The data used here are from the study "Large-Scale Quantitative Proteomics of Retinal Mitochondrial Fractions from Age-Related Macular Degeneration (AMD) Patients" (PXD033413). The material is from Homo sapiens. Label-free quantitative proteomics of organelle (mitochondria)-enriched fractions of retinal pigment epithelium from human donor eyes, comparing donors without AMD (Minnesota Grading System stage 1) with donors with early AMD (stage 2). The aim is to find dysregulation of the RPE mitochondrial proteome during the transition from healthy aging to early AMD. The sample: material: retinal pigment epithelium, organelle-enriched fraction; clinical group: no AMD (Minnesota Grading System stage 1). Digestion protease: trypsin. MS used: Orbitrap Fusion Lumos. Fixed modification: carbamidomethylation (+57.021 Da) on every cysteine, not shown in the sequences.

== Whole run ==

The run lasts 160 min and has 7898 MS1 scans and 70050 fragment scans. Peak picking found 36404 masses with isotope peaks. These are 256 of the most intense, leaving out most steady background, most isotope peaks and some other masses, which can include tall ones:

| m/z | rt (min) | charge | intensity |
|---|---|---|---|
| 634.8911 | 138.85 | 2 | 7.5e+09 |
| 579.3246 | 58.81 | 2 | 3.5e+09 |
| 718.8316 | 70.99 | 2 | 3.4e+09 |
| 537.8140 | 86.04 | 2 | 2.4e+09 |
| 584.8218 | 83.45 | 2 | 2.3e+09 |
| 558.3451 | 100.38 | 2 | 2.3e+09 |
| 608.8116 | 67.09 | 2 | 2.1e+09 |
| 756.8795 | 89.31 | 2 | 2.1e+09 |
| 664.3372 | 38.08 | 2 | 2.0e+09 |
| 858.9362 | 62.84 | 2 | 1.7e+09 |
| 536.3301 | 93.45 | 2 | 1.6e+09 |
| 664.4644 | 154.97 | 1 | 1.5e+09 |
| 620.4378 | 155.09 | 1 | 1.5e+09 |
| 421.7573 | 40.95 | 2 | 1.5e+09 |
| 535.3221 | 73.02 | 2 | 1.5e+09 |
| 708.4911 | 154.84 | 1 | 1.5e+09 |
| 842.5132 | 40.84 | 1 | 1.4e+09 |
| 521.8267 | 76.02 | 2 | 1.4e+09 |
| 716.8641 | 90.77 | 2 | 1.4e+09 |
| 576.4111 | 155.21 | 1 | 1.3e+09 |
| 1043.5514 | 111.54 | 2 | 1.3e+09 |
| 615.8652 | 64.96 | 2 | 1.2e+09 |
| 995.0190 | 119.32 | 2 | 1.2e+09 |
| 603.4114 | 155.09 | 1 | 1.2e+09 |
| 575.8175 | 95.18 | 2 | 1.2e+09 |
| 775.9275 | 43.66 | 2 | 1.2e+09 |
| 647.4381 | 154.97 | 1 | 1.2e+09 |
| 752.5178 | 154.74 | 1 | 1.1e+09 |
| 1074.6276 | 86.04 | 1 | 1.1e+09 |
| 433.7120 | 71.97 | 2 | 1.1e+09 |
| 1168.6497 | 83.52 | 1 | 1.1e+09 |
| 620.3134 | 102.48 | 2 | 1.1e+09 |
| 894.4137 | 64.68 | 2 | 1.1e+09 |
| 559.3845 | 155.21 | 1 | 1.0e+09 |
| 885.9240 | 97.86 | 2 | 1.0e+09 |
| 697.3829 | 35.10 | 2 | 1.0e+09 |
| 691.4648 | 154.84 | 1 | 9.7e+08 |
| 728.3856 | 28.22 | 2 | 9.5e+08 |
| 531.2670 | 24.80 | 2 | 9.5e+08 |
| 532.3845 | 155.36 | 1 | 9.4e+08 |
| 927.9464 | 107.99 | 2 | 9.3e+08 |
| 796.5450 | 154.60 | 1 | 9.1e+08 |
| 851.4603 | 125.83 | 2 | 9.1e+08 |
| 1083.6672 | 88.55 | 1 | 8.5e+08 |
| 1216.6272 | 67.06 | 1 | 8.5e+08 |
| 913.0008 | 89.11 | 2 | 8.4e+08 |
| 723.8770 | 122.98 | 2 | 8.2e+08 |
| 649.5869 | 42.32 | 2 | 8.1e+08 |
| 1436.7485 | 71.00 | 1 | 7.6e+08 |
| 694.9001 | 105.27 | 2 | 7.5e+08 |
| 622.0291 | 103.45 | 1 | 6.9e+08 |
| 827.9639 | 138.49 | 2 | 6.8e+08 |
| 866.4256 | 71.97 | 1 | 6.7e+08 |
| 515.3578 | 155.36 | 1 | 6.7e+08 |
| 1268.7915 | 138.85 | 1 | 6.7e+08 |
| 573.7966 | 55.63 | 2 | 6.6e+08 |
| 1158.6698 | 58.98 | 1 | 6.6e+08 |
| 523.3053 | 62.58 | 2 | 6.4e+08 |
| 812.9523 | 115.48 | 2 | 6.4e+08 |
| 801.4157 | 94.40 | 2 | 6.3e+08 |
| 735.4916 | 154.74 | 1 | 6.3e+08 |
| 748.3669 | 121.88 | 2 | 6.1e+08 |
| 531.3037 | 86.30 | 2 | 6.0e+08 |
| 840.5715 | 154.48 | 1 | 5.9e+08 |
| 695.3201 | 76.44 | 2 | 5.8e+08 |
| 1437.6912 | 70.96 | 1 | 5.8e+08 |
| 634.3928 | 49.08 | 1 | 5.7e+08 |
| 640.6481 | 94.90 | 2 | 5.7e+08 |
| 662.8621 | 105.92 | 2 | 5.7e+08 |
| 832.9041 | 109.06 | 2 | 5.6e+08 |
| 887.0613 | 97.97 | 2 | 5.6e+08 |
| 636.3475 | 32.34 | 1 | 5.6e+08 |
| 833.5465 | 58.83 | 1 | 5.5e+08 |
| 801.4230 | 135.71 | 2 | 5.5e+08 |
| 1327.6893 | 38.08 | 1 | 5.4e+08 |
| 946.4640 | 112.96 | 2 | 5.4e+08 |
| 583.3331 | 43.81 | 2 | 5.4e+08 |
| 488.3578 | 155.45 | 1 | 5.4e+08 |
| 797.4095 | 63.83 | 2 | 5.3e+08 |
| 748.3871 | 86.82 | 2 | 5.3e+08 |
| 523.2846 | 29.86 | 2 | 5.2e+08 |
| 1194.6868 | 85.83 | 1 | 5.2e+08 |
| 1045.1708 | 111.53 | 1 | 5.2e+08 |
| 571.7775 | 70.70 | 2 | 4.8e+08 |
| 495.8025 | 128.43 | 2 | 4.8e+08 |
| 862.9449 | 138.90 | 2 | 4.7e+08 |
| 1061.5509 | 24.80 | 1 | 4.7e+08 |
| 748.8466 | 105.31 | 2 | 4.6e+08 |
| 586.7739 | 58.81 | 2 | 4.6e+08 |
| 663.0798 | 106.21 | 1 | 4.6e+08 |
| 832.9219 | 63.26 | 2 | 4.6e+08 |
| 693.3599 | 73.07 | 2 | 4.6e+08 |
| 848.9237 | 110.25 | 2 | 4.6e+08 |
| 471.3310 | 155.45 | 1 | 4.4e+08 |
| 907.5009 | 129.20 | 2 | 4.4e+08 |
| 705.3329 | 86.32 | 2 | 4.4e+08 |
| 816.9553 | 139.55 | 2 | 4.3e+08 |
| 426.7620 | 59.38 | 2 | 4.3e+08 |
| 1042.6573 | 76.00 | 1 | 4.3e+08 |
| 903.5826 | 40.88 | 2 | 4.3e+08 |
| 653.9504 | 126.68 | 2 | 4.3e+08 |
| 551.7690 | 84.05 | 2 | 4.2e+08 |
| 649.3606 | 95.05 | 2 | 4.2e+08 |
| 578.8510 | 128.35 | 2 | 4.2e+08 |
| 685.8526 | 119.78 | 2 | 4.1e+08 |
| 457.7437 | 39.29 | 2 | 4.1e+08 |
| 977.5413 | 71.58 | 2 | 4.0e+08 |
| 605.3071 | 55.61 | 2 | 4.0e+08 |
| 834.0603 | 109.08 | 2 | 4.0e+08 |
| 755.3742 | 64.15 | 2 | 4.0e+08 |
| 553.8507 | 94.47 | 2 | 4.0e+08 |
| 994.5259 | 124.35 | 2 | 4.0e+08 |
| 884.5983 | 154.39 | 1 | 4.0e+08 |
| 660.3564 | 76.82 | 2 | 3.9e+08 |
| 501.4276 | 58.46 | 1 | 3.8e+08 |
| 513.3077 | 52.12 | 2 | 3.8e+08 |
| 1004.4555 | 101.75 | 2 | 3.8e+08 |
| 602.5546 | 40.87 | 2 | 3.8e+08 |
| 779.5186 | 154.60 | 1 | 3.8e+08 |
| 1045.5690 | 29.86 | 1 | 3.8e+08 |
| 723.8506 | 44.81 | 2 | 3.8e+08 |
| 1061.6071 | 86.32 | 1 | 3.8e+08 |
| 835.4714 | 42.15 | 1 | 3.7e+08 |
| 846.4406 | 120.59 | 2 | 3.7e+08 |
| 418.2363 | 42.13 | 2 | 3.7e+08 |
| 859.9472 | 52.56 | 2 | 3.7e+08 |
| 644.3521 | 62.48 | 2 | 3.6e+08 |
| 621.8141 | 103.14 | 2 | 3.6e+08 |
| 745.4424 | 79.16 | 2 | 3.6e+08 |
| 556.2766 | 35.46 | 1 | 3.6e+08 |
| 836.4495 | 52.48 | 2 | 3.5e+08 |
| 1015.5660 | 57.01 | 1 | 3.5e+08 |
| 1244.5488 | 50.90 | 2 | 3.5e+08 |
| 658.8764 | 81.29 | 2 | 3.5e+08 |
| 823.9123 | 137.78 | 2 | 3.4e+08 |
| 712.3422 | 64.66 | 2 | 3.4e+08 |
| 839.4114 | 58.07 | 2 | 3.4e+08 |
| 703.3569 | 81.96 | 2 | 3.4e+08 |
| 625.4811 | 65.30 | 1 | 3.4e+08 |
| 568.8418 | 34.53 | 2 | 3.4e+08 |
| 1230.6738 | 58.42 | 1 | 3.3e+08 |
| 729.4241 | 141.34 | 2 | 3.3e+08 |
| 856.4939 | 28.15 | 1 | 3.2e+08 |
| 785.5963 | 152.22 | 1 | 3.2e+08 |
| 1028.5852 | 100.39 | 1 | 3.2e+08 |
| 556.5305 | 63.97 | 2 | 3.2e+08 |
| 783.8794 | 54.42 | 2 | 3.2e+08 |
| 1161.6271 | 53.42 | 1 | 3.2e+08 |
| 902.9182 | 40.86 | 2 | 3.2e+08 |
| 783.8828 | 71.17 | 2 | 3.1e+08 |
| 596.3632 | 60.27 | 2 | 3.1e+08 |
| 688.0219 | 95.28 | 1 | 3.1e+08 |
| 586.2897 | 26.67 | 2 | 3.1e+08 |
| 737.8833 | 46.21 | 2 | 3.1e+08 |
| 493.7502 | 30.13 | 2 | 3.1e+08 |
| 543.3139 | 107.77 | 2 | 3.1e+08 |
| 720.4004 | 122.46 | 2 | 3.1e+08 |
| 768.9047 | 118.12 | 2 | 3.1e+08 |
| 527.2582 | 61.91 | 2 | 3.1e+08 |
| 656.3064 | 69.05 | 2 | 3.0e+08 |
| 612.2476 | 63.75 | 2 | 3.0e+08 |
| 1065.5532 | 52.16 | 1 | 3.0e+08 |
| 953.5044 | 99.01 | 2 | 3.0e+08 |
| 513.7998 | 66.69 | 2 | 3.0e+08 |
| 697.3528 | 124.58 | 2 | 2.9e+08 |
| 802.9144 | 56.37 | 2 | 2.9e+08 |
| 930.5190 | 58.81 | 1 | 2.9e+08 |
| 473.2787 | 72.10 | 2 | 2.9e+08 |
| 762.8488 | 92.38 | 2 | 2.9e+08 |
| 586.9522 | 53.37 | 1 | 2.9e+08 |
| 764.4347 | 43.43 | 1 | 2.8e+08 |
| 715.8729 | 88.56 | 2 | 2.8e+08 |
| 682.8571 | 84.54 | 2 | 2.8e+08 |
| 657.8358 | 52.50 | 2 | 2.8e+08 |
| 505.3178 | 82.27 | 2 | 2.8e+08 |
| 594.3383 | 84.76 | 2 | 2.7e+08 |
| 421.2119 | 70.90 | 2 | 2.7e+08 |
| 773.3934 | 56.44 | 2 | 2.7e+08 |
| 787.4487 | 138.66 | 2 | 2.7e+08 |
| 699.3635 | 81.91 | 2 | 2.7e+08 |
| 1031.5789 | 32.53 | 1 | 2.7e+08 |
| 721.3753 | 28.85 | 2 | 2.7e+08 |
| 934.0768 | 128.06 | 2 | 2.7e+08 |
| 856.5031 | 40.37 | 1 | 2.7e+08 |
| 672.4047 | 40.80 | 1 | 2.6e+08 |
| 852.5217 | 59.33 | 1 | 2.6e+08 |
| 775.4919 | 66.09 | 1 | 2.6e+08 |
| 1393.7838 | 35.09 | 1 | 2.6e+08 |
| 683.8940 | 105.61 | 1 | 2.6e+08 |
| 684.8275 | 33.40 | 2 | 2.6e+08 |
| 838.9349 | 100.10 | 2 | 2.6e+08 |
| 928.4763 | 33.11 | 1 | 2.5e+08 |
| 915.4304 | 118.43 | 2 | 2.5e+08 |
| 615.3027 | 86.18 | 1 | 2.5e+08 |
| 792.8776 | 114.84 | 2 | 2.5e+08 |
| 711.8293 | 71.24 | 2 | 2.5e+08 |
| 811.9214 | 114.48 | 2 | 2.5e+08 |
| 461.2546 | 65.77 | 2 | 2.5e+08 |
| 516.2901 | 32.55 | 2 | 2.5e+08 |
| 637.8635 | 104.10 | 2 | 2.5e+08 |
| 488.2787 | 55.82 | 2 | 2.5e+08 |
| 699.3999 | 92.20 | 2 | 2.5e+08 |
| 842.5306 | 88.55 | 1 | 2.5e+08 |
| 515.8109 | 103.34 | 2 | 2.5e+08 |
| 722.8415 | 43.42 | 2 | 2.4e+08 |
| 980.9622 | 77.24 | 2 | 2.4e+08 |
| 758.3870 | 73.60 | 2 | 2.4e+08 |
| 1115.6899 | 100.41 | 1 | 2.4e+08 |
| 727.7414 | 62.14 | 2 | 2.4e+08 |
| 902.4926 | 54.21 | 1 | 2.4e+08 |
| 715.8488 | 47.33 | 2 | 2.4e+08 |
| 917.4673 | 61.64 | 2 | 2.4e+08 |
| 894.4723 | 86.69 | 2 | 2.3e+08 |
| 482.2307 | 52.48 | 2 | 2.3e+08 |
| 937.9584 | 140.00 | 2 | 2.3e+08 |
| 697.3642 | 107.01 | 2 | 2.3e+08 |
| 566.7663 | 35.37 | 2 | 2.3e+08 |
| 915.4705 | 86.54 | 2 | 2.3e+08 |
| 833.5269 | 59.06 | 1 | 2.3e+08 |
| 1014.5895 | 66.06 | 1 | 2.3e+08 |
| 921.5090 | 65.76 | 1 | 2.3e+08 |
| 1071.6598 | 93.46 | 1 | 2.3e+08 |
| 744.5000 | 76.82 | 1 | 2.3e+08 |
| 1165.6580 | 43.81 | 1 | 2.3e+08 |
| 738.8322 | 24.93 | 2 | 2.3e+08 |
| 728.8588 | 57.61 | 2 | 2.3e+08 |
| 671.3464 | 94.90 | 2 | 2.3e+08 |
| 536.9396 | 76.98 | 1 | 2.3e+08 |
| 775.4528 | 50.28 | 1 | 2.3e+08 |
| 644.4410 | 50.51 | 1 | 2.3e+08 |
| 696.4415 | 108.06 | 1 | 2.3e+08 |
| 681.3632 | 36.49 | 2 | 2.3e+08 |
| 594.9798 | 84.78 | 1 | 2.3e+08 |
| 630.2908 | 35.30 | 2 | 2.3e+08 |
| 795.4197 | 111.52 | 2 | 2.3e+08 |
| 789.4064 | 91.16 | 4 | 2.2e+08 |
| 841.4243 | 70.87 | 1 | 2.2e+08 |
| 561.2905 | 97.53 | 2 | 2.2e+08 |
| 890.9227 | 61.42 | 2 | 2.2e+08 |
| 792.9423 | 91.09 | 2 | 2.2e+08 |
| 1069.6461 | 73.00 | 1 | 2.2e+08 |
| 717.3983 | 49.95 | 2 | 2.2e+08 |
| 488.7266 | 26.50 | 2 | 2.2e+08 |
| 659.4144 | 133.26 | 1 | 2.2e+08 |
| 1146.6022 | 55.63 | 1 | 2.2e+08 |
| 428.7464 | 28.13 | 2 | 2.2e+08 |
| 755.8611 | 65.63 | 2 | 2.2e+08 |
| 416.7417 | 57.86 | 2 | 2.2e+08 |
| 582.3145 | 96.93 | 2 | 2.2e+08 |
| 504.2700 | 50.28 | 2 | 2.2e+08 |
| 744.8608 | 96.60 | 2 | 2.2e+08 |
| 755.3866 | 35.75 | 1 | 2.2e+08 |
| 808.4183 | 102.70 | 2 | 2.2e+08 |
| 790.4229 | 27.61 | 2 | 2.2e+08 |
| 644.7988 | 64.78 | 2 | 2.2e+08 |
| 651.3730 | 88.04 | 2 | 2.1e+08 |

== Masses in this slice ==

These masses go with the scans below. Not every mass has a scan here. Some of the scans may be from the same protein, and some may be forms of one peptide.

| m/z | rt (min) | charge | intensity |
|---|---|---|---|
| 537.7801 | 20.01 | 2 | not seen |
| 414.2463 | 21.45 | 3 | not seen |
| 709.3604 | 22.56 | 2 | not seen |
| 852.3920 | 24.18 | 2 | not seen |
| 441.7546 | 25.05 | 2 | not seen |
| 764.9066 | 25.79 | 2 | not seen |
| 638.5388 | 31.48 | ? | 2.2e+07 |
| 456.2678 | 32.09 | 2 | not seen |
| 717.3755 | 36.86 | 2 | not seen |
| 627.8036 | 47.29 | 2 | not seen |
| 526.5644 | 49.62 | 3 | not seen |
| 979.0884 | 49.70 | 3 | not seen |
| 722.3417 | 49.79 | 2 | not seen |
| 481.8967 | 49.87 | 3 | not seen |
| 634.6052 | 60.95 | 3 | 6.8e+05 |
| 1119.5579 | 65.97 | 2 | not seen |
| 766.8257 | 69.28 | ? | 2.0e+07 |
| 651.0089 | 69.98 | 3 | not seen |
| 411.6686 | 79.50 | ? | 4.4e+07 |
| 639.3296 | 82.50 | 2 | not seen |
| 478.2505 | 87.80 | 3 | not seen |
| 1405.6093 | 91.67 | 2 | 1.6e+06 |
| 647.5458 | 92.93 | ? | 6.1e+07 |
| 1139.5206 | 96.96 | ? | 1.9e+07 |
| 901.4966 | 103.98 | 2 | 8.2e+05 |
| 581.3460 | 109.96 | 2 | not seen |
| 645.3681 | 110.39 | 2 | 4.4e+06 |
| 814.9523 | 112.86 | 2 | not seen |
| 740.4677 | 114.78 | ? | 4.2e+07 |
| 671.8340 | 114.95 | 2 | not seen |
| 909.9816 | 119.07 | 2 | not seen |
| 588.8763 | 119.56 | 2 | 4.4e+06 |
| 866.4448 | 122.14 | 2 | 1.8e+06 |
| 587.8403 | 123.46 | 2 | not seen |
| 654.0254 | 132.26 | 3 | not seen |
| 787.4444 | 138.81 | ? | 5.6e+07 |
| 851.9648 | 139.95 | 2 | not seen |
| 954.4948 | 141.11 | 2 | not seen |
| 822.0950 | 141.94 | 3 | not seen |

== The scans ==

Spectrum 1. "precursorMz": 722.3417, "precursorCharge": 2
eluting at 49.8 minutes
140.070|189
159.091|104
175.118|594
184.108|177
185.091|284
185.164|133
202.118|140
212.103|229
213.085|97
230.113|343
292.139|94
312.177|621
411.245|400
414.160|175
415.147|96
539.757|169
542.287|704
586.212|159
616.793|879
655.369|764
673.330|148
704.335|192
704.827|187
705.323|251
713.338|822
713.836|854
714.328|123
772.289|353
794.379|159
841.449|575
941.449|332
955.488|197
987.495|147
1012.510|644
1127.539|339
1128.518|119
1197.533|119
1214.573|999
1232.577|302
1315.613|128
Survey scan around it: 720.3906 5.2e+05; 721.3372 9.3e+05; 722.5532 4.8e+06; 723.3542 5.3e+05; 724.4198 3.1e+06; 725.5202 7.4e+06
Possible identities:
1. QTSDGNWLMVHR - secure, 99%
Protein: Copine-3 (CPNE3, O75131)
Explained peaks: 159.091 imm(W), 175.118 y1, 202.118 a2, 212.103 b2-18, 213.085 b2-17, 230.113 b2, 312.177 y2, 411.245 y3, 414.160 b4-18, 415.147 b4-17, 542.287 y4, 586.212 b6-17, 655.369 y5, 713.338 parent-18^2+, 713.836 parent-18^2+ isotope, 772.289 b7-17, 841.449 y6, 955.488 y7, 1012.510 y8, 1127.539 y9, 1197.533 y10-17, 1214.573 y10, 1315.613 y11

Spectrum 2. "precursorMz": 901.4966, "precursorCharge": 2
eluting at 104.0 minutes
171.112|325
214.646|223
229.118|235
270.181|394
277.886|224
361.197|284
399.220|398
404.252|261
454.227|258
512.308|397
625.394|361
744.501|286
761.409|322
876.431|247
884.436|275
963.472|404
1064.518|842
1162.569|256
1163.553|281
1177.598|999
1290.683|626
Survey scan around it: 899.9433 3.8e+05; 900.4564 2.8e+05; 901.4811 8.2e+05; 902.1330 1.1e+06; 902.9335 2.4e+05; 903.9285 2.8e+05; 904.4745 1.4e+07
Possible identities:
1. GIVELLLTSDNKDGLSK - secure, 99%
Protein: Beta-galactosidase-1-like protein 2 (GLB1L2, Q8IW92)
Explained peaks: 171.112 b2, 229.118 int. VE, 270.181 b3, 399.220 b4, 404.252 y4, 512.308 b5, 625.394 b6, 761.409 y7, 876.431 y8, 963.472 y9, 1064.518 y10, 1177.598 y11, 1290.683 y12

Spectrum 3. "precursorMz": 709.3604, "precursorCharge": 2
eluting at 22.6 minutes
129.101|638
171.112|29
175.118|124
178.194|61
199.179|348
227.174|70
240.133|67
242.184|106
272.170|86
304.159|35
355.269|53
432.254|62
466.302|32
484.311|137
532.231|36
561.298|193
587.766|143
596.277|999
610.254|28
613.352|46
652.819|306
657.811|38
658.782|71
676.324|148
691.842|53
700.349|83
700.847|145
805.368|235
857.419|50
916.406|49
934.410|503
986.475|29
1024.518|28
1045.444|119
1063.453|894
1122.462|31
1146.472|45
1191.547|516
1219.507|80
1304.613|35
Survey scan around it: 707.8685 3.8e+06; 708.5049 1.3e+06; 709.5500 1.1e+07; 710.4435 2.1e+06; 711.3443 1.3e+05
Possible identities:
1. LLKEEEDEKER - secure, 99%
Protein: Microfibrillar-associated protein 3-like (MFAP3L, O75121)
Explained peaks: 175.118 y1, 199.179 a2, 227.174 b2, 242.184 int. LK, 304.159 y2, 355.269 b3, 432.254 y3, 466.302 b4-18, 484.311 b4, 532.231 y8^2+, 561.298 y4, 587.766 y9-17^2+, 596.277 y9^2+, 613.352 b5, 652.819 y10^2+, 676.324 y5, 700.349 parent-18^2+, 700.847 parent-17^2+, 805.368 y6, 857.419 b7, 916.406 y7-18, 934.410 y7, 986.475 b8, 1045.444 y8-18, 1063.453 y8, 1191.547 y9, 1304.613 y10

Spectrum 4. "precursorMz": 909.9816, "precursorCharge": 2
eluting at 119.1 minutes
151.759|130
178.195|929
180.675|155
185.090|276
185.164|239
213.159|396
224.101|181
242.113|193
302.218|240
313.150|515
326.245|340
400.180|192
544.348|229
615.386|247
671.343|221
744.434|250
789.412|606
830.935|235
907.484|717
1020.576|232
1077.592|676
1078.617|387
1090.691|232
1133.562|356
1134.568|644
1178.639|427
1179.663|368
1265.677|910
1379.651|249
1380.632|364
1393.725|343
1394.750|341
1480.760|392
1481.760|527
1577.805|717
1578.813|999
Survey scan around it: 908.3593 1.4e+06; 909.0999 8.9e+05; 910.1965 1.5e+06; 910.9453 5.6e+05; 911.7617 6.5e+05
Possible identities:
1. AAVPSGASTGIYEALELR[Methyl] - favoured, 75%
2. AAVPSGASTGIYEALE[Methyl]LR - outside chance, 15%
The fragments leave the site open.
Protein: Alpha-enolase (ENO1, P06733) (or a close relative)
Explained peaks for the first candidate: 185.090 int. PS, 224.101 int. PSG-18, 242.113 int. PSG, 302.218 y2, 313.150 int. PSGA, 400.180 int. PSGAS, 544.348 y4, 615.386 y5, 744.434 y6, 789.412 y15^2+, 907.484 y7, 1020.576 y8, 1077.592 y9, 1178.639 y10, 1265.677 y11, 1393.725 y13, 1480.760 y14, 1481.760 y14 isotope, 1577.805 y15, 1578.813 y15 isotope

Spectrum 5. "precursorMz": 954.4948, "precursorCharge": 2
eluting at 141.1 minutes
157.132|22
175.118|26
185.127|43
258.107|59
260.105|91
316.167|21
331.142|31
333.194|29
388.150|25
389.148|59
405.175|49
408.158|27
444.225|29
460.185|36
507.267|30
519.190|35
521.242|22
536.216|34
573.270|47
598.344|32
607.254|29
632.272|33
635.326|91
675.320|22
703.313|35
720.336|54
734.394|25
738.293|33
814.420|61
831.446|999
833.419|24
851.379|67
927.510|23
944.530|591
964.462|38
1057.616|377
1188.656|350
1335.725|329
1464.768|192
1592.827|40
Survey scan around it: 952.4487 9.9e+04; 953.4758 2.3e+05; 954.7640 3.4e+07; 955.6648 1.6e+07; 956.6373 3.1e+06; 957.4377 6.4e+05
Possible identities:
1. LAMQEFMILPVGAANFR - secure, 99%
Protein: Alpha-enolase (ENO1, P06733)
Explained peaks: 157.132 a2, 175.118 y1, 185.127 b2, 258.107 int. QE, 260.105 int. MQ, 316.167 b3, 331.142 int. AMQ, 389.148 int. MQE, 405.175 int. QEF, 408.158 int. EFM, 444.225 b4, 460.185 int. AMQE, 507.267 y4, 521.242 int. EFMI, 536.216 int. MQEF, 573.270 b5, 635.326 y6, 703.313 b6-17, 720.336 b6, 734.394 y7, 814.420 y8-17, 831.446 y8, 851.379 b7, 927.510 y9-17, 944.530 y9, 964.462 b8, 1057.616 y10, 1188.656 y11, 1335.725 y12, 1464.768 y13, 1592.827 y14

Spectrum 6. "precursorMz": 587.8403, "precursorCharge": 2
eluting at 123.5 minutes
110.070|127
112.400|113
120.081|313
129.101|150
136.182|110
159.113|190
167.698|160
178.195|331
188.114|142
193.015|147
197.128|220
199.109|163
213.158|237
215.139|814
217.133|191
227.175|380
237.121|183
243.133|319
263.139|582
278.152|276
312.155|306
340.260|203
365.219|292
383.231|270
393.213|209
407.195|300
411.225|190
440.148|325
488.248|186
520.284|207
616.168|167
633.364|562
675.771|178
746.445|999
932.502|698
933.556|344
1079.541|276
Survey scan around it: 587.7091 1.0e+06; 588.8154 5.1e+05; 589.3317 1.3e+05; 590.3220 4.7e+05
Possible identities:
1. ELSVLLLEMK - secure, 99%
Protein: Golgin subfamily B member 1 (GOLGB1, Q14789)
Explained peaks: 129.101 y1-18, 215.139 a2, 243.133 b2, 278.152 y2, 312.155 b3-18, 340.260 int. LLL, 407.195 y3, 411.225 b4-18, 520.284 y4, 633.364 y5, 746.445 y6

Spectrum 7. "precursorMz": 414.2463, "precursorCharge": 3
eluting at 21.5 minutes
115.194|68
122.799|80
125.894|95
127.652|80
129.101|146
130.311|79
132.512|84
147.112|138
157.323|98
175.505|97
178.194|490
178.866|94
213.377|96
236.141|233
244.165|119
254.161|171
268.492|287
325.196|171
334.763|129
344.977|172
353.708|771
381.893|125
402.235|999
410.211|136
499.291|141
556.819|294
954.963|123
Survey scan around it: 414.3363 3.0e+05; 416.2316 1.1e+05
Possible identities:
1. RPAPQRPPPPK - secure, 99%
Protein: Protein Shroom2 (SHROOM2, Q13796)
Explained peaks: 129.101 y1-18, 147.112 y1, 244.165 y2, 254.161 b2, 325.196 b3, 353.708 b6^2+, 402.235 b7^2+, 499.291 b9^2+

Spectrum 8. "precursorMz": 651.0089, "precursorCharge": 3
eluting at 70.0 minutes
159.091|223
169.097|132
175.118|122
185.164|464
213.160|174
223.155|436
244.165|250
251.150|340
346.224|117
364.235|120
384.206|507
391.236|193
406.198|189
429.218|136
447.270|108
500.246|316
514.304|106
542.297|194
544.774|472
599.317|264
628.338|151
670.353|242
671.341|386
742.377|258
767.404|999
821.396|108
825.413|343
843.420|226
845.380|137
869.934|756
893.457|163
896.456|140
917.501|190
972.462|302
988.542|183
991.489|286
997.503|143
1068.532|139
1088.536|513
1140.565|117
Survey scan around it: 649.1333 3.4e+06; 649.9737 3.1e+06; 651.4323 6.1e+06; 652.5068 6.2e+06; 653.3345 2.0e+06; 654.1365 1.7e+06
Possible identities:
1. VLPPAYLEATEPAVTHDK - secure, 99%
Protein: Microfibrillar-associated protein 3-like (MFAP3L, O75121)
Explained peaks: 185.164 a2, 213.160 b2, 384.206 y7^2+, 406.198 int. YLE, 500.246 y4, 542.297 int. PPAYL, 599.317 y5, 670.353 y6, 671.341 int. PPAYLE, 767.404 y7, 869.934 y16^2+, 896.456 y8, 997.503 y9, 1068.532 y10
Probable co-eluting peptide: HIITVDGKPPTWSEFPK, 3+, precursor 651.35. Ions: 244.165 y2, 251.150 b2, 364.235 b3, 391.236 y3, 991.489 y8, 1088.536 y9

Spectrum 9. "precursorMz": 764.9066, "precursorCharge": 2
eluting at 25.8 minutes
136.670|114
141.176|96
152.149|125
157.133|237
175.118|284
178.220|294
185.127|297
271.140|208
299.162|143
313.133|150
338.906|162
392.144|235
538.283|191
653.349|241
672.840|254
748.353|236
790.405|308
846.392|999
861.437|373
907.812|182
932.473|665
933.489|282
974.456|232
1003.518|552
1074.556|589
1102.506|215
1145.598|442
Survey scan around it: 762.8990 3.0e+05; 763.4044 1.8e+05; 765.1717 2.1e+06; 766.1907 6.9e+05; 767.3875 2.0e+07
Possible identities:
1. LAAQAAAAAHAAQAHR - secure, 99%
Protein: Phosphatidylinositol 4-kinase type 2-alpha (PI4K2A, Q9BTU6)
Explained peaks: 157.133 a2, 175.118 y1, 185.127 b2, 271.140 int. AAQ, 653.349 y6, 672.840 y14^2+, 790.405 y7, 861.437 y8, 932.473 y9, 1003.518 y10, 1074.556 y11, 1145.598 y12

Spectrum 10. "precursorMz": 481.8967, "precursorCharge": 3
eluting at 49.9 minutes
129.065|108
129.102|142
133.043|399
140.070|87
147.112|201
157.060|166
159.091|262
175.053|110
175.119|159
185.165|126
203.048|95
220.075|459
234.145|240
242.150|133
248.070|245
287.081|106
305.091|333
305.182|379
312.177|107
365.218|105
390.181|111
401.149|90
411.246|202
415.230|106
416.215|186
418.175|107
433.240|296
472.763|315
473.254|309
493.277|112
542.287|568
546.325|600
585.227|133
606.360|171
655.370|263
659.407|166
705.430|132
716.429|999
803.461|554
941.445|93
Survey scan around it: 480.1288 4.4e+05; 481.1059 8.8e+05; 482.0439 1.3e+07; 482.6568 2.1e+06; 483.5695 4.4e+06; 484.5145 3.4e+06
Same neutral mass as scan 1, in a different charge state and at about the same time. Recurring here: that scan's y1, y2, y3, y4 and y5.
Possible identities:
1. QTSDGNWLMVHR - probable, 90%
Protein: Copine-3 (CPNE3, O75131)
Explained peaks: 159.091 imm(W), 175.119 y1, 312.177 y2, 411.246 y3, 542.287 y4, 585.227 b6-18, 655.370 y5
Probable co-eluting peptide: QEVLQAFK, 2+, precursor 481.77. Ions: 147.112 y1, 365.218 y3, 493.277 y4, 606.360 y5, 705.430 y6

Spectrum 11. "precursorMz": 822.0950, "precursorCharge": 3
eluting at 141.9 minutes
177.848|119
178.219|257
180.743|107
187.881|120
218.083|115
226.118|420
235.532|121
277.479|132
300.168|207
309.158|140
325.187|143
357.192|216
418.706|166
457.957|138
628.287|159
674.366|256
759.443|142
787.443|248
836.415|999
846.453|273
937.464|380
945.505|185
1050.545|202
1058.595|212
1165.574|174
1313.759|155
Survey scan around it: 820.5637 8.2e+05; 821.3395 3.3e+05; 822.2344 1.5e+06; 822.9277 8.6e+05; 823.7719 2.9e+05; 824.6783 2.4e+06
Possible identities:
1. IWGLGFLPQVSTDLTPQTFSEK - probable, 90%
Protein: DnaJ homolog subfamily C member 10 (DNAJC10, Q8IXB1)
Explained peaks: 226.118 int. PQ, 300.168 b2, 325.187 int. PQV, 357.192 b3, 418.706 y7^2+, 674.366 b6, 787.443 b7, 836.415 y7, 937.464 y8, 1050.545 y9, 1165.574 y10

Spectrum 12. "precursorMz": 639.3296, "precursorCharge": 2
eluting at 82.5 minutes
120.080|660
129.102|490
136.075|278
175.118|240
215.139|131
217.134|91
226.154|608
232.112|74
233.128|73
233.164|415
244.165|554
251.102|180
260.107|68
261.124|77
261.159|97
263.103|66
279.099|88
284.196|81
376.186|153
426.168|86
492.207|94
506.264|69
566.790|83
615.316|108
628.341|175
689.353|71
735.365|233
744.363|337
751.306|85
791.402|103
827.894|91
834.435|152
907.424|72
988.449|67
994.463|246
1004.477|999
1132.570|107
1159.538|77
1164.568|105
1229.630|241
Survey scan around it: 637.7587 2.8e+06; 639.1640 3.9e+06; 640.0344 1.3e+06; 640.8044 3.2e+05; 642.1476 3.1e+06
Possible identities:
1. LGICVTQFDPK - secure, 99%
Protein: Selenocysteine-specific elongation factor (EEFSEC, P57772)
Explained peaks: 120.080 imm(F), 129.102 y1-18, 226.154 y2-18, 244.165 y2, 284.196 b3, 492.207 int. TQFD, 506.264 y4, 735.365 y6, 834.435 y7, 994.463 y8, 1164.568 y10
Probable co-eluting peptide: LFDYFPKPYPNSEAAR, 3+, precursor 638.98. Ions: 175.118 y1, 261.159 b2, 376.186 b3, 744.363 y7, 907.424 y8, 1004.477 y9, 1132.570 y10, 1229.630 y11

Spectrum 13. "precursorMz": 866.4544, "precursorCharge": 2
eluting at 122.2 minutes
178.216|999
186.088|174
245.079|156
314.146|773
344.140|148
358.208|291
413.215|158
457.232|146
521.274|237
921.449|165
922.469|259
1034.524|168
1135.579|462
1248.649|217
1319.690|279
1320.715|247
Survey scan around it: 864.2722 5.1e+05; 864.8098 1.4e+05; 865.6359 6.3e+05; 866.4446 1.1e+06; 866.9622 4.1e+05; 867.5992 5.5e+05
Possible identities:
1. NAQVALTIWDVYGPGK - secure, 99%
Protein: Phosphatidylinositol 3-kinase catalytic subunit type 3 (PIK3C3, Q8NEB9)
Explained peaks: 186.088 b2, 314.146 b3, 358.208 y4, 413.215 b4, 521.274 y5, 921.449 y8, 1034.524 y9, 1135.579 y10, 1248.649 y11, 1319.690 y12

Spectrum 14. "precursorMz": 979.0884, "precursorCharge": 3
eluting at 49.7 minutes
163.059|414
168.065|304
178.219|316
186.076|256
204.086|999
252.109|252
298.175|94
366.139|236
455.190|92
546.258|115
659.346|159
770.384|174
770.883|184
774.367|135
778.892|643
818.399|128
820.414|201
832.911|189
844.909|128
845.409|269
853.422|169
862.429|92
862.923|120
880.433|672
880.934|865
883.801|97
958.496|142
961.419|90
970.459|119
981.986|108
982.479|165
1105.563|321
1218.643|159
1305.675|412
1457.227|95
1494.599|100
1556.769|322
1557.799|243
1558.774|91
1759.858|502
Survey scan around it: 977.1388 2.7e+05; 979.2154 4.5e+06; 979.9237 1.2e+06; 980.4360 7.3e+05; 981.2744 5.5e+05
Possible identities:
1. N[Glycan:HexNAc2Hex6]HSIFLADINQER - probable, 90%
Protein: Palmitoyl-protein thioesterase 1 (PPT1, P50897)
Explained peaks: 168.065 HexNAc-2H2O oxonium, 186.076 HexNAc-H2O oxonium, 204.086 HexNAc oxonium, 252.109 b2, 366.139 HexHexNAc oxonium, 546.258 y4, 659.346 y5, 774.367 y6, 778.892 Y0^2+, 845.409 y7, 880.433 b8-18, 958.496 y8, 1105.563 y9, 1218.643 y10, 1305.675 y11, 1556.769 Y0, 1759.858 Y1

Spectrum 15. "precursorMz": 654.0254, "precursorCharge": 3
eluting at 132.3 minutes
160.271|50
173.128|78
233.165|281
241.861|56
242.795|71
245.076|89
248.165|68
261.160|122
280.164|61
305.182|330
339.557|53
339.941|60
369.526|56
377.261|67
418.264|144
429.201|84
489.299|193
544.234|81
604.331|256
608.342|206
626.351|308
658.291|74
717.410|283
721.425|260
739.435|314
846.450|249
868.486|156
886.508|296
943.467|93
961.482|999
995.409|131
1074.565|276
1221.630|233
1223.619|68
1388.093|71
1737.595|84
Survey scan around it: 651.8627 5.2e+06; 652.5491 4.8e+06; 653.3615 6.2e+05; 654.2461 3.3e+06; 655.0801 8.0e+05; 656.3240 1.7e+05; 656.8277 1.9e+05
Possible identities:
1. EKAPSIIFIDELDAIGTK - secure, 99%
Protein: 26S proteasome regulatory subunit 6A (PSMC3, P17980)
Explained peaks: 233.165 int. IF-28, 245.076 int. DE, 248.165 y2, 261.160 int. IF, 305.182 y3, 418.264 y4, 489.299 y5, 604.331 y6, 608.342 b6-18, 626.351 b6, 717.410 y7, 721.425 b7-18, 739.435 b7, 846.450 y8, 868.486 b8-18, 886.508 b8, 943.467 y9-18, 961.482 y9, 1074.565 y10, 1221.630 y11

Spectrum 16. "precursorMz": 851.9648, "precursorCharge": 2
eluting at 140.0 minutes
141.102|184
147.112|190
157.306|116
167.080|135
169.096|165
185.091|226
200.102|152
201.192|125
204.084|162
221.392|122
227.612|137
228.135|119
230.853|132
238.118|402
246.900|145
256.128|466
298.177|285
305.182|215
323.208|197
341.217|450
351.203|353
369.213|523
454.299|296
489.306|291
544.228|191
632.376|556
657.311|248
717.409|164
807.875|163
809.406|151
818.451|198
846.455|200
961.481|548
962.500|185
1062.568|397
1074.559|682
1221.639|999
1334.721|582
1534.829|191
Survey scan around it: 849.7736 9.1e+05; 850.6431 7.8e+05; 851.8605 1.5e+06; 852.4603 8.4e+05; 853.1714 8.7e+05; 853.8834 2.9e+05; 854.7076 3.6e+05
Against scan 15, the neutral mass is about 257.14 Da lighter. Shared peaks include scan 15's y3, y5, y7, y8, y9, y10 and y11. Moved by the same mass: scan 15's b6 to 369.213 (b4 here).
Possible identities:
1. APSIIFIDELDAIGTK - secure, 99%
Protein: 26S proteasome regulatory subunit 6A (PSMC3, P17980)
Explained peaks: 141.102 a2, 147.112 y1, 167.080 int. PS-18, 169.096 b2, 185.091 int. PS, 228.135 a3, 238.118 b3-18, 256.128 b3, 298.177 int. PSI, 305.182 y3, 341.217 a4, 351.203 b4-18, 369.213 b4, 489.306 y5, 717.409 y7, 846.455 y8, 961.481 y9, 1074.559 y10, 1221.639 y11, 1334.721 y12, 1534.829 y14

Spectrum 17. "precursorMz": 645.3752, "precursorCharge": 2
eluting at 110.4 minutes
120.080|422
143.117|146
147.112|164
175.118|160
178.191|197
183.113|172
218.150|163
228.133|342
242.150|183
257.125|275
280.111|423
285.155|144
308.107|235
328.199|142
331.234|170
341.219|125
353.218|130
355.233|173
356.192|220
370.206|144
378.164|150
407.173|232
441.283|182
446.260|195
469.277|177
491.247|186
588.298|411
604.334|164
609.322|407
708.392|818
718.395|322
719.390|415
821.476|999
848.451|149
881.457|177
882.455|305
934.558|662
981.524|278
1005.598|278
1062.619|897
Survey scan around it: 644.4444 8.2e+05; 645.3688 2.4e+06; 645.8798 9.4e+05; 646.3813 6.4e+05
Possible identities:
1. GAVGALLVYDIAK - secure, 99%
Protein: Ras-related protein Rab-11B (RAB11B, Q15907) (or a close relative)
Explained peaks: 147.112 y1, 218.150 y2, 228.133 b3, 242.150 int. GAL, 285.155 b4, 328.199 a5, 331.234 y3, 341.219 int. VGAL, 355.233 int. GALL, 356.192 b5, 378.164 int. VYD, 441.283 a6, 446.260 y4, 469.277 b6, 491.247 int. LVYD, 609.322 y5, 708.392 y6, 821.476 y7, 934.558 y8, 1005.598 y9, 1062.619 y10

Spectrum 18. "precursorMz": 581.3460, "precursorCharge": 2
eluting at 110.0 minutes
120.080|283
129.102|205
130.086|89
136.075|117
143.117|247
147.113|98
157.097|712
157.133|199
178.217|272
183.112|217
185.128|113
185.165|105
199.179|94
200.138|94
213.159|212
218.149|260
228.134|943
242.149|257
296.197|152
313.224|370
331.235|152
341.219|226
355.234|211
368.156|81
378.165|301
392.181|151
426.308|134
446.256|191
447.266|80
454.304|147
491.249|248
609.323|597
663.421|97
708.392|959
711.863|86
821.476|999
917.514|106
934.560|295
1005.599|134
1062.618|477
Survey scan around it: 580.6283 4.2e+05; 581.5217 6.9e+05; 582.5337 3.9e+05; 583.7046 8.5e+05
Relative to scan 17, this peptide measures about 128.06 Da lighter. Recurring here: scan 17's y3, y4, y5, y6, y7, y8, y9 and y10. Moved by the same mass: scan 17's b4 to 157.097 (b2 here), b5 to 228.134 (b3 here), b6 to 341.219 (b4 here).
Possible identities:
1. VGALLVYDIAK - secure, 99%
Protein: Ras-related protein Rab-11B (RAB11B, Q15907) (or a close relative)
Explained peaks: 129.102 a2, 130.086 y1-17, 136.075 imm(Y), 147.113 y1, 157.097 b2, 157.133 int. AL-28, 185.128 int. AL, 185.165 int. LV-28, 200.138 a3, 213.159 int. LV, 218.149 y2, 228.134 b3, 242.149 int. GAL, 313.224 y3-18, 331.235 y3, 341.219 b4, 355.234 int. GALL, 378.165 int. VYD, 392.181 int. YDI, 426.308 a5, 446.256 y4, 454.304 b5, 491.249 int. LVYD, 609.323 y5, 708.392 y6, 821.476 y7, 934.560 y8, 1005.599 y9, 1062.618 y10

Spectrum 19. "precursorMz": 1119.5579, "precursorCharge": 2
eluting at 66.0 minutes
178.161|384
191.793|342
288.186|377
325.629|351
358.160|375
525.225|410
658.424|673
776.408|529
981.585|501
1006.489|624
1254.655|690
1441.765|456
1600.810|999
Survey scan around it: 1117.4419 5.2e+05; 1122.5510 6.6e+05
Possible identities:
1. VQHCICSVASDHSVGLLSLR - uncertain, 60%
2. something unlisted - uncertain, 40%
Protein: WD repeat-containing protein 7 (WDR7, Q9Y4E6), if the peptide is right
Explained peaks: 525.225 b4, 658.424 y6, 981.585 y9, 1600.810 y15

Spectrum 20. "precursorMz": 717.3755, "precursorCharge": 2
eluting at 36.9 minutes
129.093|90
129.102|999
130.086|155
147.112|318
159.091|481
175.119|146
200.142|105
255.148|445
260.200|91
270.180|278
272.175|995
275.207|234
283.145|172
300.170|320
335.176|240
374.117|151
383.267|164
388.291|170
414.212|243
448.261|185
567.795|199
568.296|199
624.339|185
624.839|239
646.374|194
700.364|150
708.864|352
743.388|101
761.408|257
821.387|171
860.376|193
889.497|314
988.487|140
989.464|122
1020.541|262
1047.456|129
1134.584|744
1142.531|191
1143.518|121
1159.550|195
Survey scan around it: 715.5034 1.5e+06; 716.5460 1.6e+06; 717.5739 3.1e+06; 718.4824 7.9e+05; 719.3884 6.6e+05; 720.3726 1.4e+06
Possible identities:
1. WLNMKDEELKK - secure, 99%
Protein: Utrophin (UTRN, P46939)
Explained peaks: 129.102 y1-18, 130.086 y1-17, 147.112 y1, 159.091 imm(W), 272.175 a2, 275.207 y2, 300.170 b2, 374.117 int. DEE, 388.291 y3, 414.212 b3, 567.795 y9^2+, 568.296 y9^2+ isotope, 624.339 y10^2+, 624.839 y10^2+ isotope, 646.374 y5, 708.864 parent-17^2+, 743.388 y6-18, 761.408 y6, 889.497 y7, 1020.541 y8, 1134.584 y9, 1142.531 b9-17, 1159.550 b9

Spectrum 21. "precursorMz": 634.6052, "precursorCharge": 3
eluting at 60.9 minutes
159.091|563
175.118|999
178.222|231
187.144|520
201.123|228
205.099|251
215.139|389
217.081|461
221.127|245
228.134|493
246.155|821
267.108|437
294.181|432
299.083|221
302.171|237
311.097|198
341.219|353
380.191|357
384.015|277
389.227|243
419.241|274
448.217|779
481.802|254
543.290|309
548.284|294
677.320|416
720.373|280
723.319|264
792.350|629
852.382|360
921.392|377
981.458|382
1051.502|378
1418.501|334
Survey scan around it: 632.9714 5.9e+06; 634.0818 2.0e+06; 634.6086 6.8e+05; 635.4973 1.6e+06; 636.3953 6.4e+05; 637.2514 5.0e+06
Possible identities:
1. EHLLDDEEEDEEIMR - secure, 99%
Protein: WD repeat-containing protein 7 (WDR7, Q9Y4E6)
Explained peaks: 175.118 y1, 267.108 b2, 380.191 b3, 419.241 y3, 548.284 y4, 677.320 y5, 723.319 b6, 792.350 y6, 921.392 y7

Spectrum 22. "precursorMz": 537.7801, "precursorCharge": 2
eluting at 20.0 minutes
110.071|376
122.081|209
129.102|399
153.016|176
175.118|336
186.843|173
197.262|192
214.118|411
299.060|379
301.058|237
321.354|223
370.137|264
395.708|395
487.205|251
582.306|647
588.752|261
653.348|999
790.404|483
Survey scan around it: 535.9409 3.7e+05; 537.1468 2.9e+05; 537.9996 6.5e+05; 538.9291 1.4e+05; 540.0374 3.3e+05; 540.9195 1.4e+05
Compared with scan 9, this peptide measures about 454.25 Da lighter. The peaks in common include that scan's y1, y6 and y7.
Possible identities:
1. AAAAHAAQAHR - secure, 99%
Protein: Phosphatidylinositol 4-kinase type 2-alpha (PI4K2A, Q9BTU6)
Explained peaks: 110.071 imm(H), 175.118 y1, 214.118 b3, 395.708 y7^2+, 582.306 y5, 653.348 y6, 790.404 y7

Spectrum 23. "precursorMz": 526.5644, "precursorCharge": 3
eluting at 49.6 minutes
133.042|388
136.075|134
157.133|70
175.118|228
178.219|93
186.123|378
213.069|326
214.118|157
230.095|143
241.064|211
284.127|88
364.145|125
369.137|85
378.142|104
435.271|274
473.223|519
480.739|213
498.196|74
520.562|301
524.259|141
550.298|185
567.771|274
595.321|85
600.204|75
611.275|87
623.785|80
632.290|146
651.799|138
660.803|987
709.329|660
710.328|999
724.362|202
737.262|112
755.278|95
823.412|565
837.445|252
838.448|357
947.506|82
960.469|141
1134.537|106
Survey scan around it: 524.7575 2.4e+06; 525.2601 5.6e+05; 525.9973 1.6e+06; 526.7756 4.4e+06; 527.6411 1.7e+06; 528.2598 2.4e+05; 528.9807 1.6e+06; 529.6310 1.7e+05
Possible identities:
1. CPGESSHICDFIR - secure, 99%
Protein: Palmitoyl-protein thioesterase 1 (PPT1, P50897)
Explained peaks: 133.042 a1, 175.118 y1, 230.095 a2, 369.137 b7-18^2+, 378.142 b7^2+, 435.271 y3, 473.223 y12^3+, 480.739 y7^2+, 520.562 parent-18^3+, 524.259 y8^2+, 550.298 y4, 567.771 y9^2+, 600.204 b6-18, 623.785 y10-17^2+, 632.290 y10^2+, 651.799 y11-18^2+, 660.803 y11^2+, 709.329 y12^2+, 710.328 y5, 737.262 b7-18, 755.278 b7, 823.412 y6, 960.469 y7, 1134.537 y9

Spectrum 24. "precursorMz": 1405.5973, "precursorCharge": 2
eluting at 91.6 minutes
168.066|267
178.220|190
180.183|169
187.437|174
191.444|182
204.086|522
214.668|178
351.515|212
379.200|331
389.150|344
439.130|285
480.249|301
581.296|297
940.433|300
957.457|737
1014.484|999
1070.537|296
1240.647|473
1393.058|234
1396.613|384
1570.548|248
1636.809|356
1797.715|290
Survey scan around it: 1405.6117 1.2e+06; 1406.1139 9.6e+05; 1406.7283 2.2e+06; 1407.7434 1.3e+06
Possible identities:
1. VECYDYDNDGSHDLIGTFQTTMTK - probable, 90%
Protein: Copine-3 (CPNE3, O75131)
Explained peaks: 379.200 y3, 389.150 b3, 439.130 int. CYD, 480.249 y4, 581.296 y5, 940.433 y8-17, 957.457 y8, 1014.484 y9, 1240.647 y11, 1396.613 parent-18^2+, 1570.548 b13, 1636.809 y15

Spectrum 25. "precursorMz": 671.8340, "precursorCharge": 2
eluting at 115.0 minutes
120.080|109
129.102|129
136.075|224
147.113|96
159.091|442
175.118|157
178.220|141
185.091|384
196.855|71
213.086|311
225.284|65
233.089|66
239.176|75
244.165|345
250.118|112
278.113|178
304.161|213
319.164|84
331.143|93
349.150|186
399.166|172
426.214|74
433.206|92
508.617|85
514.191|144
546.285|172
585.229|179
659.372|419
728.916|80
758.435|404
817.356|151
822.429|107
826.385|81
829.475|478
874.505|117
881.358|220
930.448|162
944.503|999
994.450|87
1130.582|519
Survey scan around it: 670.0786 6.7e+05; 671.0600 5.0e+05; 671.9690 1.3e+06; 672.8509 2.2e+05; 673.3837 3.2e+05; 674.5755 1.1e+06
Possible identities:
1. DPWDAVLLEER - secure, 99%
Protein: Phosphatidylinositol 4-phosphate 3-kinase C2 domain-containing subunit alpha (PIK3C2A, O00443)
Explained peaks: 159.091 imm(W), 175.118 y1, 185.091 a2, 213.086 b2, 304.161 y2, 399.166 b3, 433.206 y3, 514.191 b4, 546.285 y4, 585.229 b5, 659.372 y5, 758.435 y6, 829.475 y7, 944.503 y8, 1130.582 y9

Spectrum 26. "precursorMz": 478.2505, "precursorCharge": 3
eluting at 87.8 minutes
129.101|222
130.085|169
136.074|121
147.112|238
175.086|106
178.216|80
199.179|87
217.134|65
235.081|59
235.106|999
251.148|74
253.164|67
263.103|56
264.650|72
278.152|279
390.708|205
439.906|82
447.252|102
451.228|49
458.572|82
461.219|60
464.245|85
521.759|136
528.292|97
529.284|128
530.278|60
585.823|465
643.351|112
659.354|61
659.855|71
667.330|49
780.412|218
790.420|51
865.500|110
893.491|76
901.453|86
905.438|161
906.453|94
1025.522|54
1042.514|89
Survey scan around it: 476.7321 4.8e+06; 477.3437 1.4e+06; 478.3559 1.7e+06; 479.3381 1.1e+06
Possible identities:
1. DFLRPFEHIMK - secure, 99%
Protein: Brefeldin A-inhibited guanine nucleotide-exchange protein 2 (ARFGEF2, Q9Y6D5) (or a close relative)
Explained peaks: 129.101 y1-18, 130.085 y1-17, 147.112 y1, 235.106 a2, 251.148 int. HI, 263.103 b2, 264.650 y4^2+, 278.152 y2, 439.906 y10^3+, 451.228 y7^2+, 521.759 b8^2+, 528.292 y4, 529.284 y8^2+, 585.823 y9^2+, 659.354 y10^2+, 659.855 y10^2+ isotope, 901.453 y7, 905.438 b7, 1042.514 b8

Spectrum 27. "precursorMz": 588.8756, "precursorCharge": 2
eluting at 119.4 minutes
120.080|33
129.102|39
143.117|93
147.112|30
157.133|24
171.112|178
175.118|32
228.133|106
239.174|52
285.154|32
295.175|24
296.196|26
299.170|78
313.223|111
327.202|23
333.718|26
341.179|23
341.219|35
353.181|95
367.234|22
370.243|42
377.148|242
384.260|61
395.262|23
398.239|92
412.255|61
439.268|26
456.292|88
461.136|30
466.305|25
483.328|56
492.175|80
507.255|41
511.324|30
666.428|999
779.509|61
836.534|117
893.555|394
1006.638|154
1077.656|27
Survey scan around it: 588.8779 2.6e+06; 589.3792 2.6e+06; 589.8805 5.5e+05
Possible identities:
1. VALGGLPLPLAR - secure, 99%
Protein: Protein crumbs homolog 2 (CRB2, Q5IJ48)
Explained peaks: 143.117 a2, 171.112 b2, 175.118 y1, 228.133 int. LGG, 299.170 int. ALGG, 313.223 a4, 333.718 y6^2+, 341.219 b4, 370.243 a5, 395.262 int. LPLA, 398.239 b5, 439.268 y4-17, 456.292 y4, 483.328 a6, 511.324 b6, 666.428 y6, 779.509 y7, 836.534 y8, 893.555 y9, 1006.638 y10

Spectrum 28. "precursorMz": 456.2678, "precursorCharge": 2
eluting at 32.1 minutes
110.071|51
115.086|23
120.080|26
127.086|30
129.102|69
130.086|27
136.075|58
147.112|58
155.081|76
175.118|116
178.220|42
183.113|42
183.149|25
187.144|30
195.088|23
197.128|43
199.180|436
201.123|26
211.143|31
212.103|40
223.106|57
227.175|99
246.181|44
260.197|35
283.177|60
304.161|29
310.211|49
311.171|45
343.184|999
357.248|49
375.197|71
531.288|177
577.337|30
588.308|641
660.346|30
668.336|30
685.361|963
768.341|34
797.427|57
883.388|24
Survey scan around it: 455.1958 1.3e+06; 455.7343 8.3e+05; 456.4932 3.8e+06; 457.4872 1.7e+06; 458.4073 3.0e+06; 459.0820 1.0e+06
Possible identities:
1. IIPGGVAER - secure, 99%
Protein: Protein lin-7 homolog A (LIN7A, O14910)
Explained peaks: 127.086 int. PG-28, 155.081 int. PG, 175.118 y1, 183.149 int. IP-28, 199.180 a2, 211.143 int. IP, 212.103 int. PGG, 227.175 b2, 304.161 y2, 311.171 int. PGGV, 343.184 y7^2+, 375.197 y3, 531.288 y5, 588.308 y6, 668.336 y7-17, 685.361 y7

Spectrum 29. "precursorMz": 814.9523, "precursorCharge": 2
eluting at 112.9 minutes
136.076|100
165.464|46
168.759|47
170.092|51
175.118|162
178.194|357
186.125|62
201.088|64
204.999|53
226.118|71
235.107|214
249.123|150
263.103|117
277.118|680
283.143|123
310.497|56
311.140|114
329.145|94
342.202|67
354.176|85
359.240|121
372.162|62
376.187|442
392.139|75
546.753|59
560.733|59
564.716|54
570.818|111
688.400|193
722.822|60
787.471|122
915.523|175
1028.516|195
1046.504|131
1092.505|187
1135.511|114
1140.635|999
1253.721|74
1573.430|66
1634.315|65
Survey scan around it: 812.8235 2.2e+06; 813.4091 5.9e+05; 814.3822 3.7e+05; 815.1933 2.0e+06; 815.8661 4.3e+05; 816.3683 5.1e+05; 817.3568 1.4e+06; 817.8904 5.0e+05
Possible identities:
1. FEVLPQQVTIDAIR - secure, 99%
Protein: Utrophin (UTRN, P46939)
Explained peaks: 175.118 y1, 226.118 int. PQ, 249.123 a2, 277.118 b2, 342.202 int. EVL, 354.176 int. PQQ, 359.240 y3, 376.187 b3, 570.818 y10^2+, 688.400 y6, 787.471 y7, 915.523 y8, 1140.635 y10, 1253.721 y11

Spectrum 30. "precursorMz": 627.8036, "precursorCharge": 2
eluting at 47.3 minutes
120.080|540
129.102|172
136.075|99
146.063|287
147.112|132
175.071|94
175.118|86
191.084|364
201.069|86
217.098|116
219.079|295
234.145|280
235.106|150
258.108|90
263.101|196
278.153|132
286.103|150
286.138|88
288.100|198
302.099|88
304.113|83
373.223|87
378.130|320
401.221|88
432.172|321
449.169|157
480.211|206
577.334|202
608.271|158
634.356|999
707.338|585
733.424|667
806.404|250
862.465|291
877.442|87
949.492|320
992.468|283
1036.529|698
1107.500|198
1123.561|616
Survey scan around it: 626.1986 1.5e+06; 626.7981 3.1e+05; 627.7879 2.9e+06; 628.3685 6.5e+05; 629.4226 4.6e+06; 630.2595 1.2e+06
Possible identities:
1. MSSSEVGPFVSK - secure, 99%
Protein: Methylglutaconyl-CoA hydratase, mitochondrial (AUH, Q13825)
Explained peaks: 120.080 imm(F), 129.102 y1-18, 147.112 y1, 175.071 int. SS, 191.084 a2, 201.069 b2-18, 219.079 b2, 234.145 y2, 286.103 int. SSE-18, 286.138 int. EVG, 288.100 b3-18, 304.113 int. SSE, 401.221 int. VGPF, 577.334 y5, 634.356 y6, 733.424 y7, 862.465 y8, 949.492 y9, 1036.529 y10, 1123.561 y11
Probable co-eluting peptide: FDDAVVQSDMK, 2+, precursor 627.79. Ions: 263.101 b2, 278.153 y2, 378.130 b3, 449.169 b4, 480.211 y4, 608.271 y5, 707.338 y6, 806.404 y7, 877.442 y8, 992.468 y9, 1107.500 y10

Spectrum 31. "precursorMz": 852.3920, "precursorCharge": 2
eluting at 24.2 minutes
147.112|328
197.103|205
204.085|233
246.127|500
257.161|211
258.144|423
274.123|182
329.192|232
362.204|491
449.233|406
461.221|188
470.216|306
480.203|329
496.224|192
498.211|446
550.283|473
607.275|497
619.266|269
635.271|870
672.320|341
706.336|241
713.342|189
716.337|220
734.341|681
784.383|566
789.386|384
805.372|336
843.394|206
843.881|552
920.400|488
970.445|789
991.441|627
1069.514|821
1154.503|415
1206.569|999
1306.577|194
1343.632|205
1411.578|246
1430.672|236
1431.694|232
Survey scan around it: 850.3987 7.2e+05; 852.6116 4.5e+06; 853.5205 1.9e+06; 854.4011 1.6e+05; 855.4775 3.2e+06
Possible identities:
1. CLSHHVADAYTSSQK - secure, 99%
Protein: Torsin-1A-interacting protein 2 (TOR1AIP2, Q8NFQ8)
Explained peaks: 147.112 y1, 246.127 a2, 257.161 y2-18, 258.144 y2-17, 274.123 b2, 362.204 y3, 449.233 y4, 461.221 int. SHHV, 470.216 a4, 480.203 b4-18, 496.224 b9^2+, 498.211 b4, 550.283 y5, 607.275 a5, 619.266 b11-18^2+, 635.271 b5, 672.320 y12^2+, 713.342 y6, 716.337 b6-18, 734.341 b6, 784.383 y7, 805.372 b7, 843.394 parent-18^2+, 843.881 parent-17^2+, 920.400 b8, 970.445 y9, 991.441 b9, 1069.514 y10, 1154.503 b10, 1206.569 y11, 1343.632 y12, 1430.672 y13

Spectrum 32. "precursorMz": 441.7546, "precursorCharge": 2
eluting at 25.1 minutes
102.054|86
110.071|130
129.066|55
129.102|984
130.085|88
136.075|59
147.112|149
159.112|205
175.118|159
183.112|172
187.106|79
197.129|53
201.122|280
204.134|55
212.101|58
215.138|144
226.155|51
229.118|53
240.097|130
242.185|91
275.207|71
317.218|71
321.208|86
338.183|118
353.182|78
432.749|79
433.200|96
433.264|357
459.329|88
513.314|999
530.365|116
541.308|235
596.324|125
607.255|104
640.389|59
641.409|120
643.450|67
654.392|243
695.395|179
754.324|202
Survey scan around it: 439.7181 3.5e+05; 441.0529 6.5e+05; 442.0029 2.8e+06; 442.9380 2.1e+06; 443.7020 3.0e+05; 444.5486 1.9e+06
Possible identities:
1. EVISHIGK - secure, 99%
Protein: Syntaxin-18 (STX18, Q9P2W9)
Explained peaks: 102.054 a1, 110.071 imm(H), 129.102 y1-18, 130.085 y1-17, 147.112 y1, 187.106 y2-17, 201.122 a2, 204.134 y2, 229.118 b2, 317.218 y3, 338.183 int. ISH, 432.749 parent-18^2+, 541.308 y5, 654.392 y6

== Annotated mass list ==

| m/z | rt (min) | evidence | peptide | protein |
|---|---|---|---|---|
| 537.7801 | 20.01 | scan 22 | AAAAHAAQAHR | PI4K2A |
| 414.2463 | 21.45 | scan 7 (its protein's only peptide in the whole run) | RPAPQRPPPPK | SHROOM2 (rests on one peptide) |
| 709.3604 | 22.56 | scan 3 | LLKEEEDEKER | MFAP3L |
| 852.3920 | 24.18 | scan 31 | CLSHHVADAYTSSQK | TOR1AIP2 |
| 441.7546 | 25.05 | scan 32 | EVISHIGK | STX18 |
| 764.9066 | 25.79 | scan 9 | LAAQAAAAAHAAQAHR | PI4K2A |
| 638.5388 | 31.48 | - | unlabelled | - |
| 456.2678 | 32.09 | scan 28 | IIPGGVAER | LIN7A |
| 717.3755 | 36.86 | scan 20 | WLNMKDEELKK | UTRN |
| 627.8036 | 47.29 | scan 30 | MSSSEVGPFVSK | AUH |
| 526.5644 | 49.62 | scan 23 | CPGESSHICDFIR | PPT1 |
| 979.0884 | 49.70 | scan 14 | N[Glycan:HexNAc2Hex6]HSIFLADINQER | PPT1 |
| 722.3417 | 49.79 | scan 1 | QTSDGNWLMVHR | CPNE3 |
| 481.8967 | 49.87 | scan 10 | QTSDGNWLMVHR | CPNE3 |
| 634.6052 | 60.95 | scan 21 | EHLLDDEEEDEEIMR | WDR7 |
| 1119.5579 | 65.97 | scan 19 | VQHCICSVASDHSVGLLSLR (uncertain) | WDR7, if the peptide is right |
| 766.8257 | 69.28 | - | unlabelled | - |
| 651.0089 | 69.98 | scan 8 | VLPPAYLEATEPAVTHDK | MFAP3L |
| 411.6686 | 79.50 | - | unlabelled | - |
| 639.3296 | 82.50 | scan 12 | LGICVTQFDPK | EEFSEC |
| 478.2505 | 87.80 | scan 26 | DFLRPFEHIMK | ARFGEF2 (or a close relative) |
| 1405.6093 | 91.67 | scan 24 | VECYDYDNDGSHDLIGTFQTTMTK | CPNE3 |
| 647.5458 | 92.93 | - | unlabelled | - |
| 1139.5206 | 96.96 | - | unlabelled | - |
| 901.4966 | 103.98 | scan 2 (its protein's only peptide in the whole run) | GIVELLLTSDNKDGLSK | GLB1L2 (rests on one peptide) |
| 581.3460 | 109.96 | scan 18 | VGALLVYDIAK | RAB11B (or a close relative) |
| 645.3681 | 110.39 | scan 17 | GAVGALLVYDIAK | RAB11B (or a close relative) |
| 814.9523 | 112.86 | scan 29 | FEVLPQQVTIDAIR | UTRN |
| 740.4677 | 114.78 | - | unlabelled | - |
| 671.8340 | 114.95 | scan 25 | DPWDAVLLEER | PIK3C2A |
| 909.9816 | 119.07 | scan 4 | AAVPSGASTGIYEALELR[Methyl] (site uncertain) | ENO1 (or a close relative) |
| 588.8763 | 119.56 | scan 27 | VALGGLPLPLAR | CRB2 |
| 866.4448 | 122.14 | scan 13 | NAQVALTIWDVYGPGK | PIK3C3 |
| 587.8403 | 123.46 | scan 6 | ELSVLLLEMK | GOLGB1 |
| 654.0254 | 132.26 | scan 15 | EKAPSIIFIDELDAIGTK | PSMC3 |
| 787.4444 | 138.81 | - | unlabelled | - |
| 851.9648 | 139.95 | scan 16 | APSIIFIDELDAIGTK | PSMC3 |
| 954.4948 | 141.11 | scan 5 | LAMQEFMILPVGAANFR | ENO1 |
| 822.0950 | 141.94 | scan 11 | IWGLGFLPQVSTDLTPQTFSEK | DNAJC10 |

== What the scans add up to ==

- Scans 1, 10 and 24: 2 peptides of Copine-3 (CPNE3, O75131). These scans cover residues 168-179 and 212-235 of its 537 residues.
- Scans 3 and 8: 2 peptides of Microfibrillar-associated protein 3-like (MFAP3L, O75121). These scans cover residues 87-97 and 382-399 of its 409 residues.
- Scans 4 and 5: 2 peptides of Alpha-enolase (ENO1, P06733). These scans cover residues 33-50 and 163-179 of its 434 residues. 1 of the peptides could also come from a close relative.
- Scans 9 and 22: 2 peptides of Phosphatidylinositol 4-kinase type 2-alpha (PI4K2A, Q9BTU6). These scans cover residues 84-99 of its 479 residues.
- Scans 14 and 23: 2 peptides of Palmitoyl-protein thioesterase 1 (PPT1, P50897). These scans cover residues 152-164 and 197-209 of its 306 residues.
- Scans 15 and 16: 2 peptides of 26S proteasome regulatory subunit 6A (PSMC3, P17980). These scans cover residues 277-294 of its 439 residues.
- Scans 17 and 18: 2 peptides of Ras-related protein Rab-11B (RAB11B, Q15907). These scans cover residues 83-95 of its 218 residues. Each could also come from a close relative.
- Scans 20 and 29: 2 peptides of Utrophin (UTRN, P46939). These scans cover residues 251-264 and 2574-2584 of its 3433 residues.